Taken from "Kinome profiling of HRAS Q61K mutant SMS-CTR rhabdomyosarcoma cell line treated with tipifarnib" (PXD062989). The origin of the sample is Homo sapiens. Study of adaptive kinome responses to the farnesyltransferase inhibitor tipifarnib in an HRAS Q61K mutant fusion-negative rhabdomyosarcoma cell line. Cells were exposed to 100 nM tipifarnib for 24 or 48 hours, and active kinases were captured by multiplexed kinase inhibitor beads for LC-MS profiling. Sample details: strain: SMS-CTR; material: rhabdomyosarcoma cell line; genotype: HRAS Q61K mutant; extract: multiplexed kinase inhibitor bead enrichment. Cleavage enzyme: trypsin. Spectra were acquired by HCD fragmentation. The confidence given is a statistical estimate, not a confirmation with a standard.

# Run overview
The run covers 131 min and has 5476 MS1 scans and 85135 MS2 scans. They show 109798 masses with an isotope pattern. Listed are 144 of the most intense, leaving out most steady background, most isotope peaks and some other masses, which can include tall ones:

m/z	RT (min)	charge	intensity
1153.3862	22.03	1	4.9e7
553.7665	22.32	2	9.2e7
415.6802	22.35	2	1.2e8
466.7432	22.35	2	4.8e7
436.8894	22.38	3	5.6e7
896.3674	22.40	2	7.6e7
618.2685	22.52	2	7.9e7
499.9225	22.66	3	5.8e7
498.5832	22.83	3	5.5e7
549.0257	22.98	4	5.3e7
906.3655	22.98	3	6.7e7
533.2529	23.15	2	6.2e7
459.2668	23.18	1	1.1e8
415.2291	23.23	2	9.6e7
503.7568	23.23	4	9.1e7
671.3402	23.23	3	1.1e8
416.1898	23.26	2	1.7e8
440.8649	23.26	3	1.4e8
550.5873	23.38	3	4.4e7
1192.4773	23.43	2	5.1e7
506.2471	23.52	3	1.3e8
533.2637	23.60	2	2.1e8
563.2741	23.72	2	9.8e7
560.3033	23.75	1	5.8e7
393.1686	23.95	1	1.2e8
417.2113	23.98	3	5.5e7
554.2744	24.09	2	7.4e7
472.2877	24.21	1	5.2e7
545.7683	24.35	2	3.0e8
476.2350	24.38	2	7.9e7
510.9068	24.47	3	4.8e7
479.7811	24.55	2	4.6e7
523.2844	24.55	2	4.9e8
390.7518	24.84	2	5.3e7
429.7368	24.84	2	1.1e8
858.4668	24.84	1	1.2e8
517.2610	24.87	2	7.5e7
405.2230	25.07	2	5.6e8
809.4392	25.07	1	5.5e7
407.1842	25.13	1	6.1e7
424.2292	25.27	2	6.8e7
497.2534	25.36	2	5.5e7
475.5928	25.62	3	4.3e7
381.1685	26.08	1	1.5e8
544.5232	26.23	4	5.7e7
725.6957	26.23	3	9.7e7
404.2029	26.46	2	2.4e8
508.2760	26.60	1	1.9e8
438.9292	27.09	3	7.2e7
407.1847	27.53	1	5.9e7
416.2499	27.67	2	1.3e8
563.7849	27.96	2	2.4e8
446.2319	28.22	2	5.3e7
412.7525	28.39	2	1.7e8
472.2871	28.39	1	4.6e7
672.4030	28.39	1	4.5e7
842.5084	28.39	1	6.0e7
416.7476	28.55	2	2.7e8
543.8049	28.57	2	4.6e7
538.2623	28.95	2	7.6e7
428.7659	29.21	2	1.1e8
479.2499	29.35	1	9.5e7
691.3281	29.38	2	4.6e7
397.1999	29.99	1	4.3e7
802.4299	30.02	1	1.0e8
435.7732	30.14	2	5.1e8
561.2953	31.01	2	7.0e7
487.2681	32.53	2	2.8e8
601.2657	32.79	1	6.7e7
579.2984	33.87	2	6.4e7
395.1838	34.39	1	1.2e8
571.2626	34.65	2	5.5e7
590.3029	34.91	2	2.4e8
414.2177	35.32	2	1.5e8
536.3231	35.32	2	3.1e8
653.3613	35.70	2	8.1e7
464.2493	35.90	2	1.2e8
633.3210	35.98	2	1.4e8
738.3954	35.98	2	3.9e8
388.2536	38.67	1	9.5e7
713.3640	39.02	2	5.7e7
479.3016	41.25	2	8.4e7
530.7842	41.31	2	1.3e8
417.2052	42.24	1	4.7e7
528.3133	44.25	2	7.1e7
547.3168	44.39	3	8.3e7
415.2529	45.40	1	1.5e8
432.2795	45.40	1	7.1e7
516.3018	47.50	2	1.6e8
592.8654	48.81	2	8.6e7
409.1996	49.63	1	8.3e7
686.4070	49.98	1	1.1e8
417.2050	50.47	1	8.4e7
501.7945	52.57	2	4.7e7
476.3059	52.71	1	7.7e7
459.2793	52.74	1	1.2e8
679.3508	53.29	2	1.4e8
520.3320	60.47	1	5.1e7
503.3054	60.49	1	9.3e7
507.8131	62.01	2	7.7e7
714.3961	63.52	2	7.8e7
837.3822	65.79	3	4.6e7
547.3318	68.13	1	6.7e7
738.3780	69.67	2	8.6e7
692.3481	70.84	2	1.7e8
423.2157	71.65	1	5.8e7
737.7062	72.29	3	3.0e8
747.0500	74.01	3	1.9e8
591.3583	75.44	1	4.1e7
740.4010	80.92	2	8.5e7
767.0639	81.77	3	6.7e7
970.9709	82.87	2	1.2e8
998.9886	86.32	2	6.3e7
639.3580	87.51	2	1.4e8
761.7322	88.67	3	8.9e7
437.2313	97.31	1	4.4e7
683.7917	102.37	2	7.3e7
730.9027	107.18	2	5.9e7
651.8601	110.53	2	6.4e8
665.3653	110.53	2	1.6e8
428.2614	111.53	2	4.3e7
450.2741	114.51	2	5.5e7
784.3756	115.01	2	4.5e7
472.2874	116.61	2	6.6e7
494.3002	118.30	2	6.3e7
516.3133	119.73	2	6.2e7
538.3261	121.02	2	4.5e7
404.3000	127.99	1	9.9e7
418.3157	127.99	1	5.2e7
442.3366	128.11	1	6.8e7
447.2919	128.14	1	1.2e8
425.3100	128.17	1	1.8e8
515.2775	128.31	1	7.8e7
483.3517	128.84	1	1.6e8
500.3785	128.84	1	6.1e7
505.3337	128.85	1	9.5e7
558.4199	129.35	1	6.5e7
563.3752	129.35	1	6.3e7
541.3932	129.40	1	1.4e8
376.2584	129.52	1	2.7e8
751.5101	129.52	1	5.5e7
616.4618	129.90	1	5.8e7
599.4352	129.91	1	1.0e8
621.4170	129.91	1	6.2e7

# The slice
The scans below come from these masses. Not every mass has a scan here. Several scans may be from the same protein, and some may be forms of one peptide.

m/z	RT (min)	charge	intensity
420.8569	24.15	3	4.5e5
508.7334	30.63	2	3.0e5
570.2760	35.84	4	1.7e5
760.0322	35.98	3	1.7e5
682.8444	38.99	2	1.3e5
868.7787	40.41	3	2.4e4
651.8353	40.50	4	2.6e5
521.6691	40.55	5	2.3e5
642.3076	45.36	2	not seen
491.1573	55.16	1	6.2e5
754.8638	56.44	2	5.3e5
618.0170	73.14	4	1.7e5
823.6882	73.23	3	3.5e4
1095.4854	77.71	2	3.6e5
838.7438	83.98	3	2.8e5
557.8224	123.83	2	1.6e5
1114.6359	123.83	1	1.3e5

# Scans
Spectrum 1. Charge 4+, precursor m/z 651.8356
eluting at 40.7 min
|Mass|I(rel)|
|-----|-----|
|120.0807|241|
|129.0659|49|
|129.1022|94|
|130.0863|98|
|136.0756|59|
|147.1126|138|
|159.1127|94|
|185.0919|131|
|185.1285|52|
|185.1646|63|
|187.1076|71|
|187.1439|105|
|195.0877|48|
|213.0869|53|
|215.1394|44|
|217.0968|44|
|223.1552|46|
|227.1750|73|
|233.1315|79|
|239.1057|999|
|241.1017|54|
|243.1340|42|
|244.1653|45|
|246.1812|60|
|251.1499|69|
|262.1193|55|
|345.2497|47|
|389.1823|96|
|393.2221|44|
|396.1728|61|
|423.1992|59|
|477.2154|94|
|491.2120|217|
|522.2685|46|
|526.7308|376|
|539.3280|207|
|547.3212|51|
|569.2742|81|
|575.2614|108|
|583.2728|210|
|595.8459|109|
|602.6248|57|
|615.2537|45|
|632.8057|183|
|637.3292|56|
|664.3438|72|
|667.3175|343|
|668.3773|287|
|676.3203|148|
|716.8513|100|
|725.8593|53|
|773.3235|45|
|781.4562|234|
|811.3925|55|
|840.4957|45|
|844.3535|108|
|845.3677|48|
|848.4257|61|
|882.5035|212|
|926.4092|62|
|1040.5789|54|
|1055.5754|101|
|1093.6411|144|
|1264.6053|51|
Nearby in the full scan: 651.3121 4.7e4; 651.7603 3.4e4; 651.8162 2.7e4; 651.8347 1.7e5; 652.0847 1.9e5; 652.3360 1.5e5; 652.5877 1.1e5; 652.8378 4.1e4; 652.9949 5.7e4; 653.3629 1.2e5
Fragment ions:
ion	m/z
b10^2	526.73
b13-H2O^2	667.32
y6	668.38
imm(F)	120.08
y7	781.46
b9^2	491.21
y8	882.50
b11^2	583.27
y5	539.33
b12^2	632.81
b13^2	676.32
y1	147.11
b8	844.35
int(TI-CO)	187.14
b14-H2O^2	716.85
y1-NH3	130.09
b11^3	389.18
y1-H2O	129.10
int(VS-CO)	159.11
int(VS)	187.11
y2	246.18
int(EGHV)	423.20
b16^2	811.39
b2	262.12
y10	1040.58
b14^2	725.86
int(AI)	185.13
b12	1264.61
int(GH)	195.09
y3	345.25
b7	773.32
b5	615.25
int(AHAI)	393.22
int(TI)	215.14
int(IE)	243.13
Leading candidate: FNSHESAAHAIVSVNGTTIEGHVVK
How sure: 0.99
Protein: Cytotoxic granule associated RNA binding protein TIA1 (TIA1, P31483)

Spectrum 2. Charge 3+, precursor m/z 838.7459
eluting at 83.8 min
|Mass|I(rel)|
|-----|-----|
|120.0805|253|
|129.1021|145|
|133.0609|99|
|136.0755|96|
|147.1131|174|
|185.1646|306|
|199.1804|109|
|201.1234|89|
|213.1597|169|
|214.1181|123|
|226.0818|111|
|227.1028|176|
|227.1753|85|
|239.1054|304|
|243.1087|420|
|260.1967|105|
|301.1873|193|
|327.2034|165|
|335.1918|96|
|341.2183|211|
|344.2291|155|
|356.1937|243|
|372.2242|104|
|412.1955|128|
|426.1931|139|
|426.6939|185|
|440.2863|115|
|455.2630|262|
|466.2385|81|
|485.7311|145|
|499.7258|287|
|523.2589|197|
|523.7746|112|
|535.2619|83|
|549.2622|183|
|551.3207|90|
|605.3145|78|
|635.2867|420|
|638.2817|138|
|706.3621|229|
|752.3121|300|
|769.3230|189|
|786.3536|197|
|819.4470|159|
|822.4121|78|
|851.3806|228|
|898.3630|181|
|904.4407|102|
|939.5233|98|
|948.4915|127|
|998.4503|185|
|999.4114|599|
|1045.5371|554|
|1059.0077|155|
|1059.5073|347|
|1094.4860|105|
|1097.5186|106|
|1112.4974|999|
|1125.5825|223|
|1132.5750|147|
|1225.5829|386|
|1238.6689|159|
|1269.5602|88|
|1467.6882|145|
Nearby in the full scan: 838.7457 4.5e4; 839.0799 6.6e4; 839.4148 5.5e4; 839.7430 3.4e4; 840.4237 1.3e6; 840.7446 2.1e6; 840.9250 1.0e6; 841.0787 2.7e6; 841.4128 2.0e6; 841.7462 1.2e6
Fragment ions:
ion	m/z
y9	1045.54
b11^2	635.29
b6	752.31
b8^2	499.73
imm(F)	120.08
y6	706.36
b7	851.38
b8	998.45
b9^2	549.26
y1	147.11
y7	819.45
y10	1132.58
y1-H2O	129.10
b7^2	426.19
y8	948.49
b4-NH3^2	226.08
b9	1097.52
y2	260.20
b11	1269.56
y8-NH3^2	466.24
y5	605.31
Leading candidate: SQDHFHVFVGDLSPEITTEDIK
How sure: 0.99
Protein: Cytotoxic granule associated RNA binding protein TIA1 (TIA1, P31483)

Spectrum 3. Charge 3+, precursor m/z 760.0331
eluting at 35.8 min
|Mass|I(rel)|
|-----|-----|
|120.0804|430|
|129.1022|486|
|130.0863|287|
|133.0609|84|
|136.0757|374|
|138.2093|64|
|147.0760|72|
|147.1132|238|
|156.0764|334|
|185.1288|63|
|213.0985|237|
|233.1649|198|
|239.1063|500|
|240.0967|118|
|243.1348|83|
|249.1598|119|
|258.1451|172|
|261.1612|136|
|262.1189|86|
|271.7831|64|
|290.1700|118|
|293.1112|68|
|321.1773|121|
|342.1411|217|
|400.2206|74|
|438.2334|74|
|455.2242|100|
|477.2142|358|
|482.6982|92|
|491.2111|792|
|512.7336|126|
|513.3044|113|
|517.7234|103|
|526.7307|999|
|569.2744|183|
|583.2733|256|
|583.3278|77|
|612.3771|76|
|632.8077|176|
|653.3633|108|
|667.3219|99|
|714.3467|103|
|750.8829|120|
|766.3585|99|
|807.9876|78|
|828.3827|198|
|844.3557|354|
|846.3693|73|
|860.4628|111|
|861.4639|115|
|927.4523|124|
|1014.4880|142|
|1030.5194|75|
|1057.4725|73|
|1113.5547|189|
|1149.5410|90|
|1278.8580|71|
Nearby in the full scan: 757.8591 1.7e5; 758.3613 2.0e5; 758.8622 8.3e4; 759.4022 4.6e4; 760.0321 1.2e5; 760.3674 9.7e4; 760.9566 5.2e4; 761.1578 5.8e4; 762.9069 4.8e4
Against scan 1, this peptide measures about 326.24 Da lighter. The peaks in common include scan 1's b2, b8, b9^2, b10^2, b11^2 and b12^2. Shifted by that mass: that scan's y5 to 213.10 (y2 here), y6 to 342.14 (y3 here), y7 to 455.22 (y4 here), y10 to 714.35 (y7 here).
Fragment ions:
ion	m/z
b10^2	526.73
b9^2	491.21
imm(F)	120.08
b8	844.36
y1	156.08
b11^2	583.27
y2	213.10
y3	342.14
y8	828.38
y11	1113.55
b12^2	632.81
y10	1014.49
y9	927.45
b10-H2O^2	517.72
y7	714.35
y4	455.22
b13-H2O^2	667.32
b9-NH3^2	482.70
b2	262.12
int(IE)	243.13
int(VSVN)	400.22
int(AI)	185.13
Leading candidate: FNSHESAAHAIVSVNGTTIEGH
How sure: 0.99
Protein: Cytotoxic granule associated RNA binding protein TIA1 (TIA1, P31483)

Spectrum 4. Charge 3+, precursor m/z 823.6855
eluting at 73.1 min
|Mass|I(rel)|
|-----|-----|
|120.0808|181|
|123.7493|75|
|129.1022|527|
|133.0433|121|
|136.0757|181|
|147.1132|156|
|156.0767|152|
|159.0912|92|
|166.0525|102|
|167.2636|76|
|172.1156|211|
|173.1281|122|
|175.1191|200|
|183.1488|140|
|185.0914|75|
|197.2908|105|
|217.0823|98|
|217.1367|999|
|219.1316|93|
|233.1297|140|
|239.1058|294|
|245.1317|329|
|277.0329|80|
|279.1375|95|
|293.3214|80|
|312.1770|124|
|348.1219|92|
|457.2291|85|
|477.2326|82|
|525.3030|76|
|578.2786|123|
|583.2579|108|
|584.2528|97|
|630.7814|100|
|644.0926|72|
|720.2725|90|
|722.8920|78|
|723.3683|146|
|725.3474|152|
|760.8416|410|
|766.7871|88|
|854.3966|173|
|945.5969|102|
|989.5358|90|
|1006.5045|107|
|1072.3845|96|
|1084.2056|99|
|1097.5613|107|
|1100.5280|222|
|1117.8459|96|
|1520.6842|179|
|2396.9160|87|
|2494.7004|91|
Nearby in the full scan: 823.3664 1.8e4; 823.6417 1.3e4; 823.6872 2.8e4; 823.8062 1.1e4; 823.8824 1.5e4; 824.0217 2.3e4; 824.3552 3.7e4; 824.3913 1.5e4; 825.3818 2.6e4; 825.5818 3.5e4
Fragment ions:
ion	m/z
a2	217.14
y11^2	760.84
b2	245.13
y8	1100.53
y1	175.12
imm(F)	120.08
imm(Y)	136.08
y11	1520.68
y6	854.40
y5	725.35
y2	312.18
y4	578.28
imm(C(cam))	133.04
y9^2	630.78
int(DT)	217.08
int(MDT)	348.12
y7^2	477.23
Leading candidate: MIMDTAGNDPYC(+57.02)FVEFHEHR
How sure: 0.99
Protein: Cytotoxic granule associated RNA binding protein TIA1 (TIA1, P31483)

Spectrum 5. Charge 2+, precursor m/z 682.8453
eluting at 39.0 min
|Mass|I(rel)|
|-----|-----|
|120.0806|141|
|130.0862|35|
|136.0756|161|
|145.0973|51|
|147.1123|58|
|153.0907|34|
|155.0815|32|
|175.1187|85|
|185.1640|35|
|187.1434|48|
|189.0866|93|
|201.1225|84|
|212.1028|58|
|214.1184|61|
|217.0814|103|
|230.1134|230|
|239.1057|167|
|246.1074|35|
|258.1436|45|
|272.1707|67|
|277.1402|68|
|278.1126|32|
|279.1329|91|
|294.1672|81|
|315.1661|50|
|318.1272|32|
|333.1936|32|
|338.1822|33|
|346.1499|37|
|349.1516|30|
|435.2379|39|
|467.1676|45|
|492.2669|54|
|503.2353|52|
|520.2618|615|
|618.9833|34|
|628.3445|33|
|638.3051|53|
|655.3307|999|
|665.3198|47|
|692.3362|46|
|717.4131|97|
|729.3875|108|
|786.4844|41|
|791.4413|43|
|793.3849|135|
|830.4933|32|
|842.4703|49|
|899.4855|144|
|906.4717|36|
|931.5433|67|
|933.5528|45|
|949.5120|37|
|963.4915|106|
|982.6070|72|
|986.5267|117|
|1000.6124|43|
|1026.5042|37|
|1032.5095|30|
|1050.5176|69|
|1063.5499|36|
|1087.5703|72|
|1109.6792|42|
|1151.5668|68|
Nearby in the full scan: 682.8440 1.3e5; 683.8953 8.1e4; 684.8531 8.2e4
Fragment ions:
ion	m/z
y6	793.38
y9-CH4SO	986.53
y6-CH4SO	729.39
y8	963.49
y1	175.12
y10-CH4SO	1087.57
y9	1050.52
y10	1151.57
b3	214.12
b4	315.17
y7-CH4SO	842.47
y5	692.34
int(GVT)	258.14
y3	435.24
b11-NH3	1026.50
y7	906.47
int(TSG)	246.11
y5-CH4SO	628.34
y9-H2O	1032.51
Leading candidate: GGVTSGLTEQLM(+15.99)R
How sure: 0.99
Protein: Cytotoxic granule associated RNA binding protein TIA1 (TIA1, P31483)

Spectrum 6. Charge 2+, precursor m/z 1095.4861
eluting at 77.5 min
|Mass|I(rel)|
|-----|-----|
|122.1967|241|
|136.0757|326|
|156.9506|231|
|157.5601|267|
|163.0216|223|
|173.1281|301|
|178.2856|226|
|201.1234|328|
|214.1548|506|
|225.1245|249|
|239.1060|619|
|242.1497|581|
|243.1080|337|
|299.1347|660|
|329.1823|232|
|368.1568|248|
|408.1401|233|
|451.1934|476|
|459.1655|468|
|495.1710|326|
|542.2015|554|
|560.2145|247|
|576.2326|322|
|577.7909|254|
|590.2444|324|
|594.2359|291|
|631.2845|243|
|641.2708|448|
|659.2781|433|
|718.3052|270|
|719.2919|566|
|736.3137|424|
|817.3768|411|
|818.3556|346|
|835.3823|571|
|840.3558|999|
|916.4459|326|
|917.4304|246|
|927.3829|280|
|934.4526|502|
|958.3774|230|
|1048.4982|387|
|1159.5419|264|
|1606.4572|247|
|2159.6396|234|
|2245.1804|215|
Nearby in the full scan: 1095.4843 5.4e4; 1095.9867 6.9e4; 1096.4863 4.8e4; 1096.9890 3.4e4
Fragment ions:
ion	m/z
y7	840.36
int(PSN)	299.13
b2	242.15
b7	835.38
b6-NH3	719.29
a2	214.15
b8	934.45
int(PSNC(+57.02))	459.17
int(PSNC(+57.02)TV)	659.28
b6	736.31
b7-H2O	817.38
b9	1048.50
b7-NH3	818.36
int(NQ)	243.11
int(LS)	201.12
b8-H2O	916.45
int(SYDE)	495.17
imm(Y)	136.08
b5-NH3	590.24
int(LS-CO)	173.13
y8	927.38
b6-H2O	718.31
b2-NH3	225.12
int(PSNC(+57.02)T)	560.21
b8-NH3	917.43
int(YDE)	408.14
b3	329.18
Leading candidate: QLSYDEVVNQSSPSNC(+57.02)TVY
How sure: 0.90
Protein: Cytotoxic granule associated RNA binding protein TIA1 (TIA1, P31483)

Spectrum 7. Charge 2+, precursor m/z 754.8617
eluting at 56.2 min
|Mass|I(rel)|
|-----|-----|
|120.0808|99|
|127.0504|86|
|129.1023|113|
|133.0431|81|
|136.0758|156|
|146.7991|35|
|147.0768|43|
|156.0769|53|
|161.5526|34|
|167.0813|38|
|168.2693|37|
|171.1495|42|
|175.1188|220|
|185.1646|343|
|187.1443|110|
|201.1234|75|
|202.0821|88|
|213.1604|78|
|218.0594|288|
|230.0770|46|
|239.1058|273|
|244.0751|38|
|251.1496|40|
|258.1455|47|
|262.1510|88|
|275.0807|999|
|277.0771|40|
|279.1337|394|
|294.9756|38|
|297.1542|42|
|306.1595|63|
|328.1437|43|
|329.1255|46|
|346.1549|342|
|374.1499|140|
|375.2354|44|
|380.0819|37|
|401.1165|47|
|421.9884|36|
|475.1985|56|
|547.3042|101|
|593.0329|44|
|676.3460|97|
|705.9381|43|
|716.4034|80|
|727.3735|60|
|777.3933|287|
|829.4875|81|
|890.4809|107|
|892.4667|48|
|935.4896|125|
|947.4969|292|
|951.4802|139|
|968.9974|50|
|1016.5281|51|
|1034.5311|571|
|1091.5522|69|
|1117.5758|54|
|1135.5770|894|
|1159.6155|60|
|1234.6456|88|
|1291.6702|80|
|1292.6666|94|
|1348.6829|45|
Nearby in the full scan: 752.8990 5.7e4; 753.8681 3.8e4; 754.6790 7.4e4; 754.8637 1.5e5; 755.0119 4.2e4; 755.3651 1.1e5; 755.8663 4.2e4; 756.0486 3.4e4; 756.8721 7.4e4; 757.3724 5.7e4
Fragment ions:
ion	m/z
b3	275.08
y10	1135.58
y9	1034.53
a4	346.15
y8	947.50
b2	218.06
y6	777.39
y1	175.12
b4	374.15
y7	890.48
y4	547.30
y5	676.35
y12 isotope	1292.67
y11	1234.65
a1	133.04
y12	1291.67
int(VT)	201.12
y2	306.16
b5	475.20
y10-H2O	1117.58
y9-H2O	1016.53
int(GVT)	258.15
y13	1348.68
Leading candidate: C(+57.02)GGVTSGLTEQLMR
How sure: 0.99
Protein: Cytotoxic granule associated RNA binding protein TIA1 (TIA1, P31483)

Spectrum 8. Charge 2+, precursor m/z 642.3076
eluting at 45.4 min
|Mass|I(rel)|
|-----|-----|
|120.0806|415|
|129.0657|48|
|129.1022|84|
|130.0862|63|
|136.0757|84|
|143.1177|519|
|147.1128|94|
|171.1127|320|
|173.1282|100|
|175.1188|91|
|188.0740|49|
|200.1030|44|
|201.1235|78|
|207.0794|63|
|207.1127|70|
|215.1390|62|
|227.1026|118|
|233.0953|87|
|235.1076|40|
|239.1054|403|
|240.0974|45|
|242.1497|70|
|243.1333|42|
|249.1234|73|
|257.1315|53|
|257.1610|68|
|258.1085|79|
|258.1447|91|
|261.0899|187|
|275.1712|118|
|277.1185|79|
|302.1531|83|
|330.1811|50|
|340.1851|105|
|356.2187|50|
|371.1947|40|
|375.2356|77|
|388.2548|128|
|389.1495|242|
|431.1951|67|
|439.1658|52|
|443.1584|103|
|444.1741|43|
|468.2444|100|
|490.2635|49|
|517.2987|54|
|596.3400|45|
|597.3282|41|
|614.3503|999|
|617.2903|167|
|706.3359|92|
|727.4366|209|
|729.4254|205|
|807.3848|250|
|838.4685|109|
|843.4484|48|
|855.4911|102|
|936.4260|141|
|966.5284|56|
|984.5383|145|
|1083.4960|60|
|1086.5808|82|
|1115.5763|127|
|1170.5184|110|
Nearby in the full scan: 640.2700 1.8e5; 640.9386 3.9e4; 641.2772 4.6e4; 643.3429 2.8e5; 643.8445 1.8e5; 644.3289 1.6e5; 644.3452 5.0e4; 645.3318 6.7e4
Fragment ions:
ion	m/z
imm(F)	120.08
y7	807.38
y8	936.43
y10	1170.52
a2	173.13
y6	706.34
y1	175.12
b2	201.12
y3	375.24
y9	1083.50
b3-H2O	330.18
y4	490.26
Leading candidate: LSFETTDDSLR
How sure: 0.99
Protein: Heterogeneous nuclear ribonucleoprotein A3 (HNRNPA3, P51991)

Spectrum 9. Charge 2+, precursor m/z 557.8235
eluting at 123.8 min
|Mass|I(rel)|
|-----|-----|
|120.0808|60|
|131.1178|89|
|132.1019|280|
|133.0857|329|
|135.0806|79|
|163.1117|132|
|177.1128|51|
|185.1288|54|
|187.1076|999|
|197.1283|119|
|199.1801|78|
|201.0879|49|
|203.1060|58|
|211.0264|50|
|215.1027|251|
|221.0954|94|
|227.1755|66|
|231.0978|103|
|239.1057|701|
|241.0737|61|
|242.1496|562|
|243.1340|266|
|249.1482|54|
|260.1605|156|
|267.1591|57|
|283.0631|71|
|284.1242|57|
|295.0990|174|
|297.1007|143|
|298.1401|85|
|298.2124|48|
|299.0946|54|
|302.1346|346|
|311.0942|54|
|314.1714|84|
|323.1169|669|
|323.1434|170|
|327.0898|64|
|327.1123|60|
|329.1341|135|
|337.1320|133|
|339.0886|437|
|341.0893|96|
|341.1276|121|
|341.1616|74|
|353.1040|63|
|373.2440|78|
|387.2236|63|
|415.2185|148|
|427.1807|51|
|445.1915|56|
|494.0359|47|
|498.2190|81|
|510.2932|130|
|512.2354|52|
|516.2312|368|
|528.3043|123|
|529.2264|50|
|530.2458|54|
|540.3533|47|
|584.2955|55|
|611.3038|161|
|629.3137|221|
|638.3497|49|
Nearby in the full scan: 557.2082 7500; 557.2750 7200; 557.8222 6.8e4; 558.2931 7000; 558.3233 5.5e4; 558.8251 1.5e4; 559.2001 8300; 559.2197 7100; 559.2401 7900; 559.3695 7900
Fragment ions:
ion	m/z
a2	187.11
y2-H2O	242.15
b5	516.23
int(TEA)	302.13
y1	132.10
y2-NH3	243.13
b2	215.10
b6	629.31
b6-H2O	611.30
y2	260.16
int(TEAL)	415.22
b3-H2O	298.14
int(EAL)	314.17
b5-H2O	498.22
y3	373.24
int(TEA-H2O)	284.12
b4	445.19
b4-H2O	427.18
int(ALI)	298.21
Leading candidate: DVTEALILQL
How sure: 0.99
Protein: Cytotoxic granule associated RNA binding protein TIA1 (TIA1, P31483)

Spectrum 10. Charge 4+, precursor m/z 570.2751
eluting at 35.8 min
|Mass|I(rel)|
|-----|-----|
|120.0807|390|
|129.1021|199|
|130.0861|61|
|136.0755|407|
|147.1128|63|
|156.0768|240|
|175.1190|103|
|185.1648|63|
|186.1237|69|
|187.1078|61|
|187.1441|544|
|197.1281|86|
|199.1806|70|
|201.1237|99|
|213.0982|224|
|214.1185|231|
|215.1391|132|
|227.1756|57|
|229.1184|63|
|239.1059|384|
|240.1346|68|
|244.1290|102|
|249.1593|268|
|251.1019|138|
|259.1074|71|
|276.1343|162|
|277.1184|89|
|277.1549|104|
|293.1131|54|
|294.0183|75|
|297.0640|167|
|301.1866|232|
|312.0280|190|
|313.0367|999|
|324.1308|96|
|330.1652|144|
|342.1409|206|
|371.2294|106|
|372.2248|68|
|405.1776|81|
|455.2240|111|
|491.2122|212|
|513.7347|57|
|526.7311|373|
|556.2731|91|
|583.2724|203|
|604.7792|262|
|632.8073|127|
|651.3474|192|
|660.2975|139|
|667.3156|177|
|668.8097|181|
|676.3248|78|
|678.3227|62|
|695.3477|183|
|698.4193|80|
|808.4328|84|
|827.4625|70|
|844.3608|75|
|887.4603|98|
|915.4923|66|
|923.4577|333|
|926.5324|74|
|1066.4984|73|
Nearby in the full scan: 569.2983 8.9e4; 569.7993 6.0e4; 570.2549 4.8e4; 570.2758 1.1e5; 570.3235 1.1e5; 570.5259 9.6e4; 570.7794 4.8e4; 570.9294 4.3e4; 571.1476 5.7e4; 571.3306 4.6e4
The same neutral mass as scan 3, in a different charge state and at about the same time. Recurring here: scan 3's b9^2, b10^2, b11^2, b12^2, y1, y2, y3 and y4.
Fragment ions:
ion	m/z
imm(F)	120.08
b10^2	526.73
y1	156.08
y2	213.10
b9^2	491.21
y3	342.14
b11^2	583.27
b13-H2O^2	667.32
b12^2	632.81
y4	455.22
int(AIVS)	371.23
y3-H2O	324.13
y5	556.27
b13^2	676.32
b8	844.36
Leading candidate: FNSHESAAHAIVSVNGTTIEGH
How sure: 0.99
Protein: Cytotoxic granule associated RNA binding protein TIA1 (TIA1, P31483)

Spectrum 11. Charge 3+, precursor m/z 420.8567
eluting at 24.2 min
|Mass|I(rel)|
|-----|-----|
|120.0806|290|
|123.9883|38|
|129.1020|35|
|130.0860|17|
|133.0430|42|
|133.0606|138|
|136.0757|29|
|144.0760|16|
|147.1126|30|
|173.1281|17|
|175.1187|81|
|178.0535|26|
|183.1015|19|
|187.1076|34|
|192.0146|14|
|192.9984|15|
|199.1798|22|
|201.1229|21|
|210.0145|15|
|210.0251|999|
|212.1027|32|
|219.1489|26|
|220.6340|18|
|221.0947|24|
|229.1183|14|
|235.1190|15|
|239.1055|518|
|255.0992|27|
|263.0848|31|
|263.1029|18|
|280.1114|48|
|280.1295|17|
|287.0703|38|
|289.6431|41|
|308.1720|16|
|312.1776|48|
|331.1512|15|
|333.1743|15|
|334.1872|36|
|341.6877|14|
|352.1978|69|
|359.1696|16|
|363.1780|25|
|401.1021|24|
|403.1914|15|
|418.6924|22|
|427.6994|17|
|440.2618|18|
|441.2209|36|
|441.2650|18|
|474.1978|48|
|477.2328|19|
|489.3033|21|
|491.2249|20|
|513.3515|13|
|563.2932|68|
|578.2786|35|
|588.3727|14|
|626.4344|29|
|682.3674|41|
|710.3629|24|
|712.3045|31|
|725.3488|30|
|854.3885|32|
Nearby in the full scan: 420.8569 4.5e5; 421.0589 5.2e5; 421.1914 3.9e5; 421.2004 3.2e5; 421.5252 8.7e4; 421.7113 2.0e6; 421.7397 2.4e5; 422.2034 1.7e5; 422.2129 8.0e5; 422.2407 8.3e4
Compared with scan 4, the neutral mass is about 1208.49 Da lighter. The peaks in common include that scan's y1, y2, y4, y5, y6 and y7^2.
Fragment ions:
ion	m/z
imm(F)	120.08
y1	175.12
y2	312.18
a2	280.11
a1	133.04
y4^2	289.64
y3	441.22
y4	578.28
y6	854.39
y5	725.35
y5^2	363.18
y6-H2O^2	418.69
y7^2	477.23
y6^2	427.70
Leading candidate: C(+57.02)FVEFHEHR
How sure: 0.95
Protein: Cytotoxic granule associated RNA binding protein TIA1 (TIA1, P31483)

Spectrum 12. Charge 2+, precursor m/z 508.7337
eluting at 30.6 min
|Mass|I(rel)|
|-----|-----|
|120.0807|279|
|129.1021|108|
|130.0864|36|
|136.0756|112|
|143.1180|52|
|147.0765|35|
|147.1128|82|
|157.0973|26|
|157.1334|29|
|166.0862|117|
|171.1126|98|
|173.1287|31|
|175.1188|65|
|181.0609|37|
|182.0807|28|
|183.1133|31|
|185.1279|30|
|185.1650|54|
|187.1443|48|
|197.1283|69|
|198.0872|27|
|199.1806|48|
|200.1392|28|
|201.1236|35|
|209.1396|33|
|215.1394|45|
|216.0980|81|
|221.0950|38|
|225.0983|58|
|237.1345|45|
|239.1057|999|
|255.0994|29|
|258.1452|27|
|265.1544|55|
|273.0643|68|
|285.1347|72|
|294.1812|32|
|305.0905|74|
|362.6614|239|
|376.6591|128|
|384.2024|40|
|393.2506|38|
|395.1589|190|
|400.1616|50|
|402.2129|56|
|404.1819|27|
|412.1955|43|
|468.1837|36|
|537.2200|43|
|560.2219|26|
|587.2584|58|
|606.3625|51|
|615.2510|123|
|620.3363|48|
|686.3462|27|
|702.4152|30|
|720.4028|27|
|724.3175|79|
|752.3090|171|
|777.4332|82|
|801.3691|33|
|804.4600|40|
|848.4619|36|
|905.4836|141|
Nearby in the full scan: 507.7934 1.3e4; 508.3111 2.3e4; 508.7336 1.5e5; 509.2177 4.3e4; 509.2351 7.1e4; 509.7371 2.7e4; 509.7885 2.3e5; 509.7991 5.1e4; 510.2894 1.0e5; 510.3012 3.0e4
Fragment ions:
ion	m/z
imm(F)	120.08
b6	752.31
b6^2	376.66
b5	615.25
y1	166.09
b2	216.10
a6	724.32
a5	587.26
y3	402.21
y2	265.15
int(DHF)	400.16
int(DHFH)	537.22
y3-H2O	384.20
b4	468.18
y6	801.37
y5	686.35
b2-H2O	198.09
Leading candidate: SQDHFHVF
How sure: 0.99
Protein: Cytotoxic granule associated RNA binding protein TIA1 (TIA1, P31483)

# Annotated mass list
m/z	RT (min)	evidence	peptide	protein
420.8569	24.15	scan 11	C(+57.02)FVEFHEHR	TIA1
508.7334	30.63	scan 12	SQDHFHVF	TIA1
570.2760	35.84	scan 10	FNSHESAAHAIVSVNGTTIEGH	TIA1
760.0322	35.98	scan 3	FNSHESAAHAIVSVNGTTIEGH	TIA1
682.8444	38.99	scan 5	GGVTSGLTEQLM(+15.99)R	TIA1
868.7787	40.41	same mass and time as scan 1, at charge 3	FNSHESAAHAIVSVNGTTIEGHVVK	TIA1
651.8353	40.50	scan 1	FNSHESAAHAIVSVNGTTIEGHVVK	TIA1
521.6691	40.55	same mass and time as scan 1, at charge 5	FNSHESAAHAIVSVNGTTIEGHVVK	TIA1
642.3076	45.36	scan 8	LSFETTDDSLR	HNRNPA3
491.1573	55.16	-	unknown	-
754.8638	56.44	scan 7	C(+57.02)GGVTSGLTEQLMR	TIA1
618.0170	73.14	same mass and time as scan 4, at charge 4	MIMDTAGNDPYC(+57.02)FVEFHEHR	TIA1
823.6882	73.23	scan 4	MIMDTAGNDPYC(+57.02)FVEFHEHR	TIA1
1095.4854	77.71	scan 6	QLSYDEVVNQSSPSNC(+57.02)TVY	TIA1
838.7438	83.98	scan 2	SQDHFHVFVGDLSPEITTEDIK	TIA1
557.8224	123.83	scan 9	DVTEALILQL	TIA1
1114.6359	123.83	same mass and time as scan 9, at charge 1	DVTEALILQL	TIA1

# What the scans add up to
- Scans 1, 2, 3, 4, 5, 6, 7, 9, 10, 11 and 12: 10 peptides of Cytotoxic granule associated RNA binding protein TIA1 (TIA1, P31483). These scans cover residues 17-26, 38-57, 102-123, 199-231 and 256-280 of its 386 residues.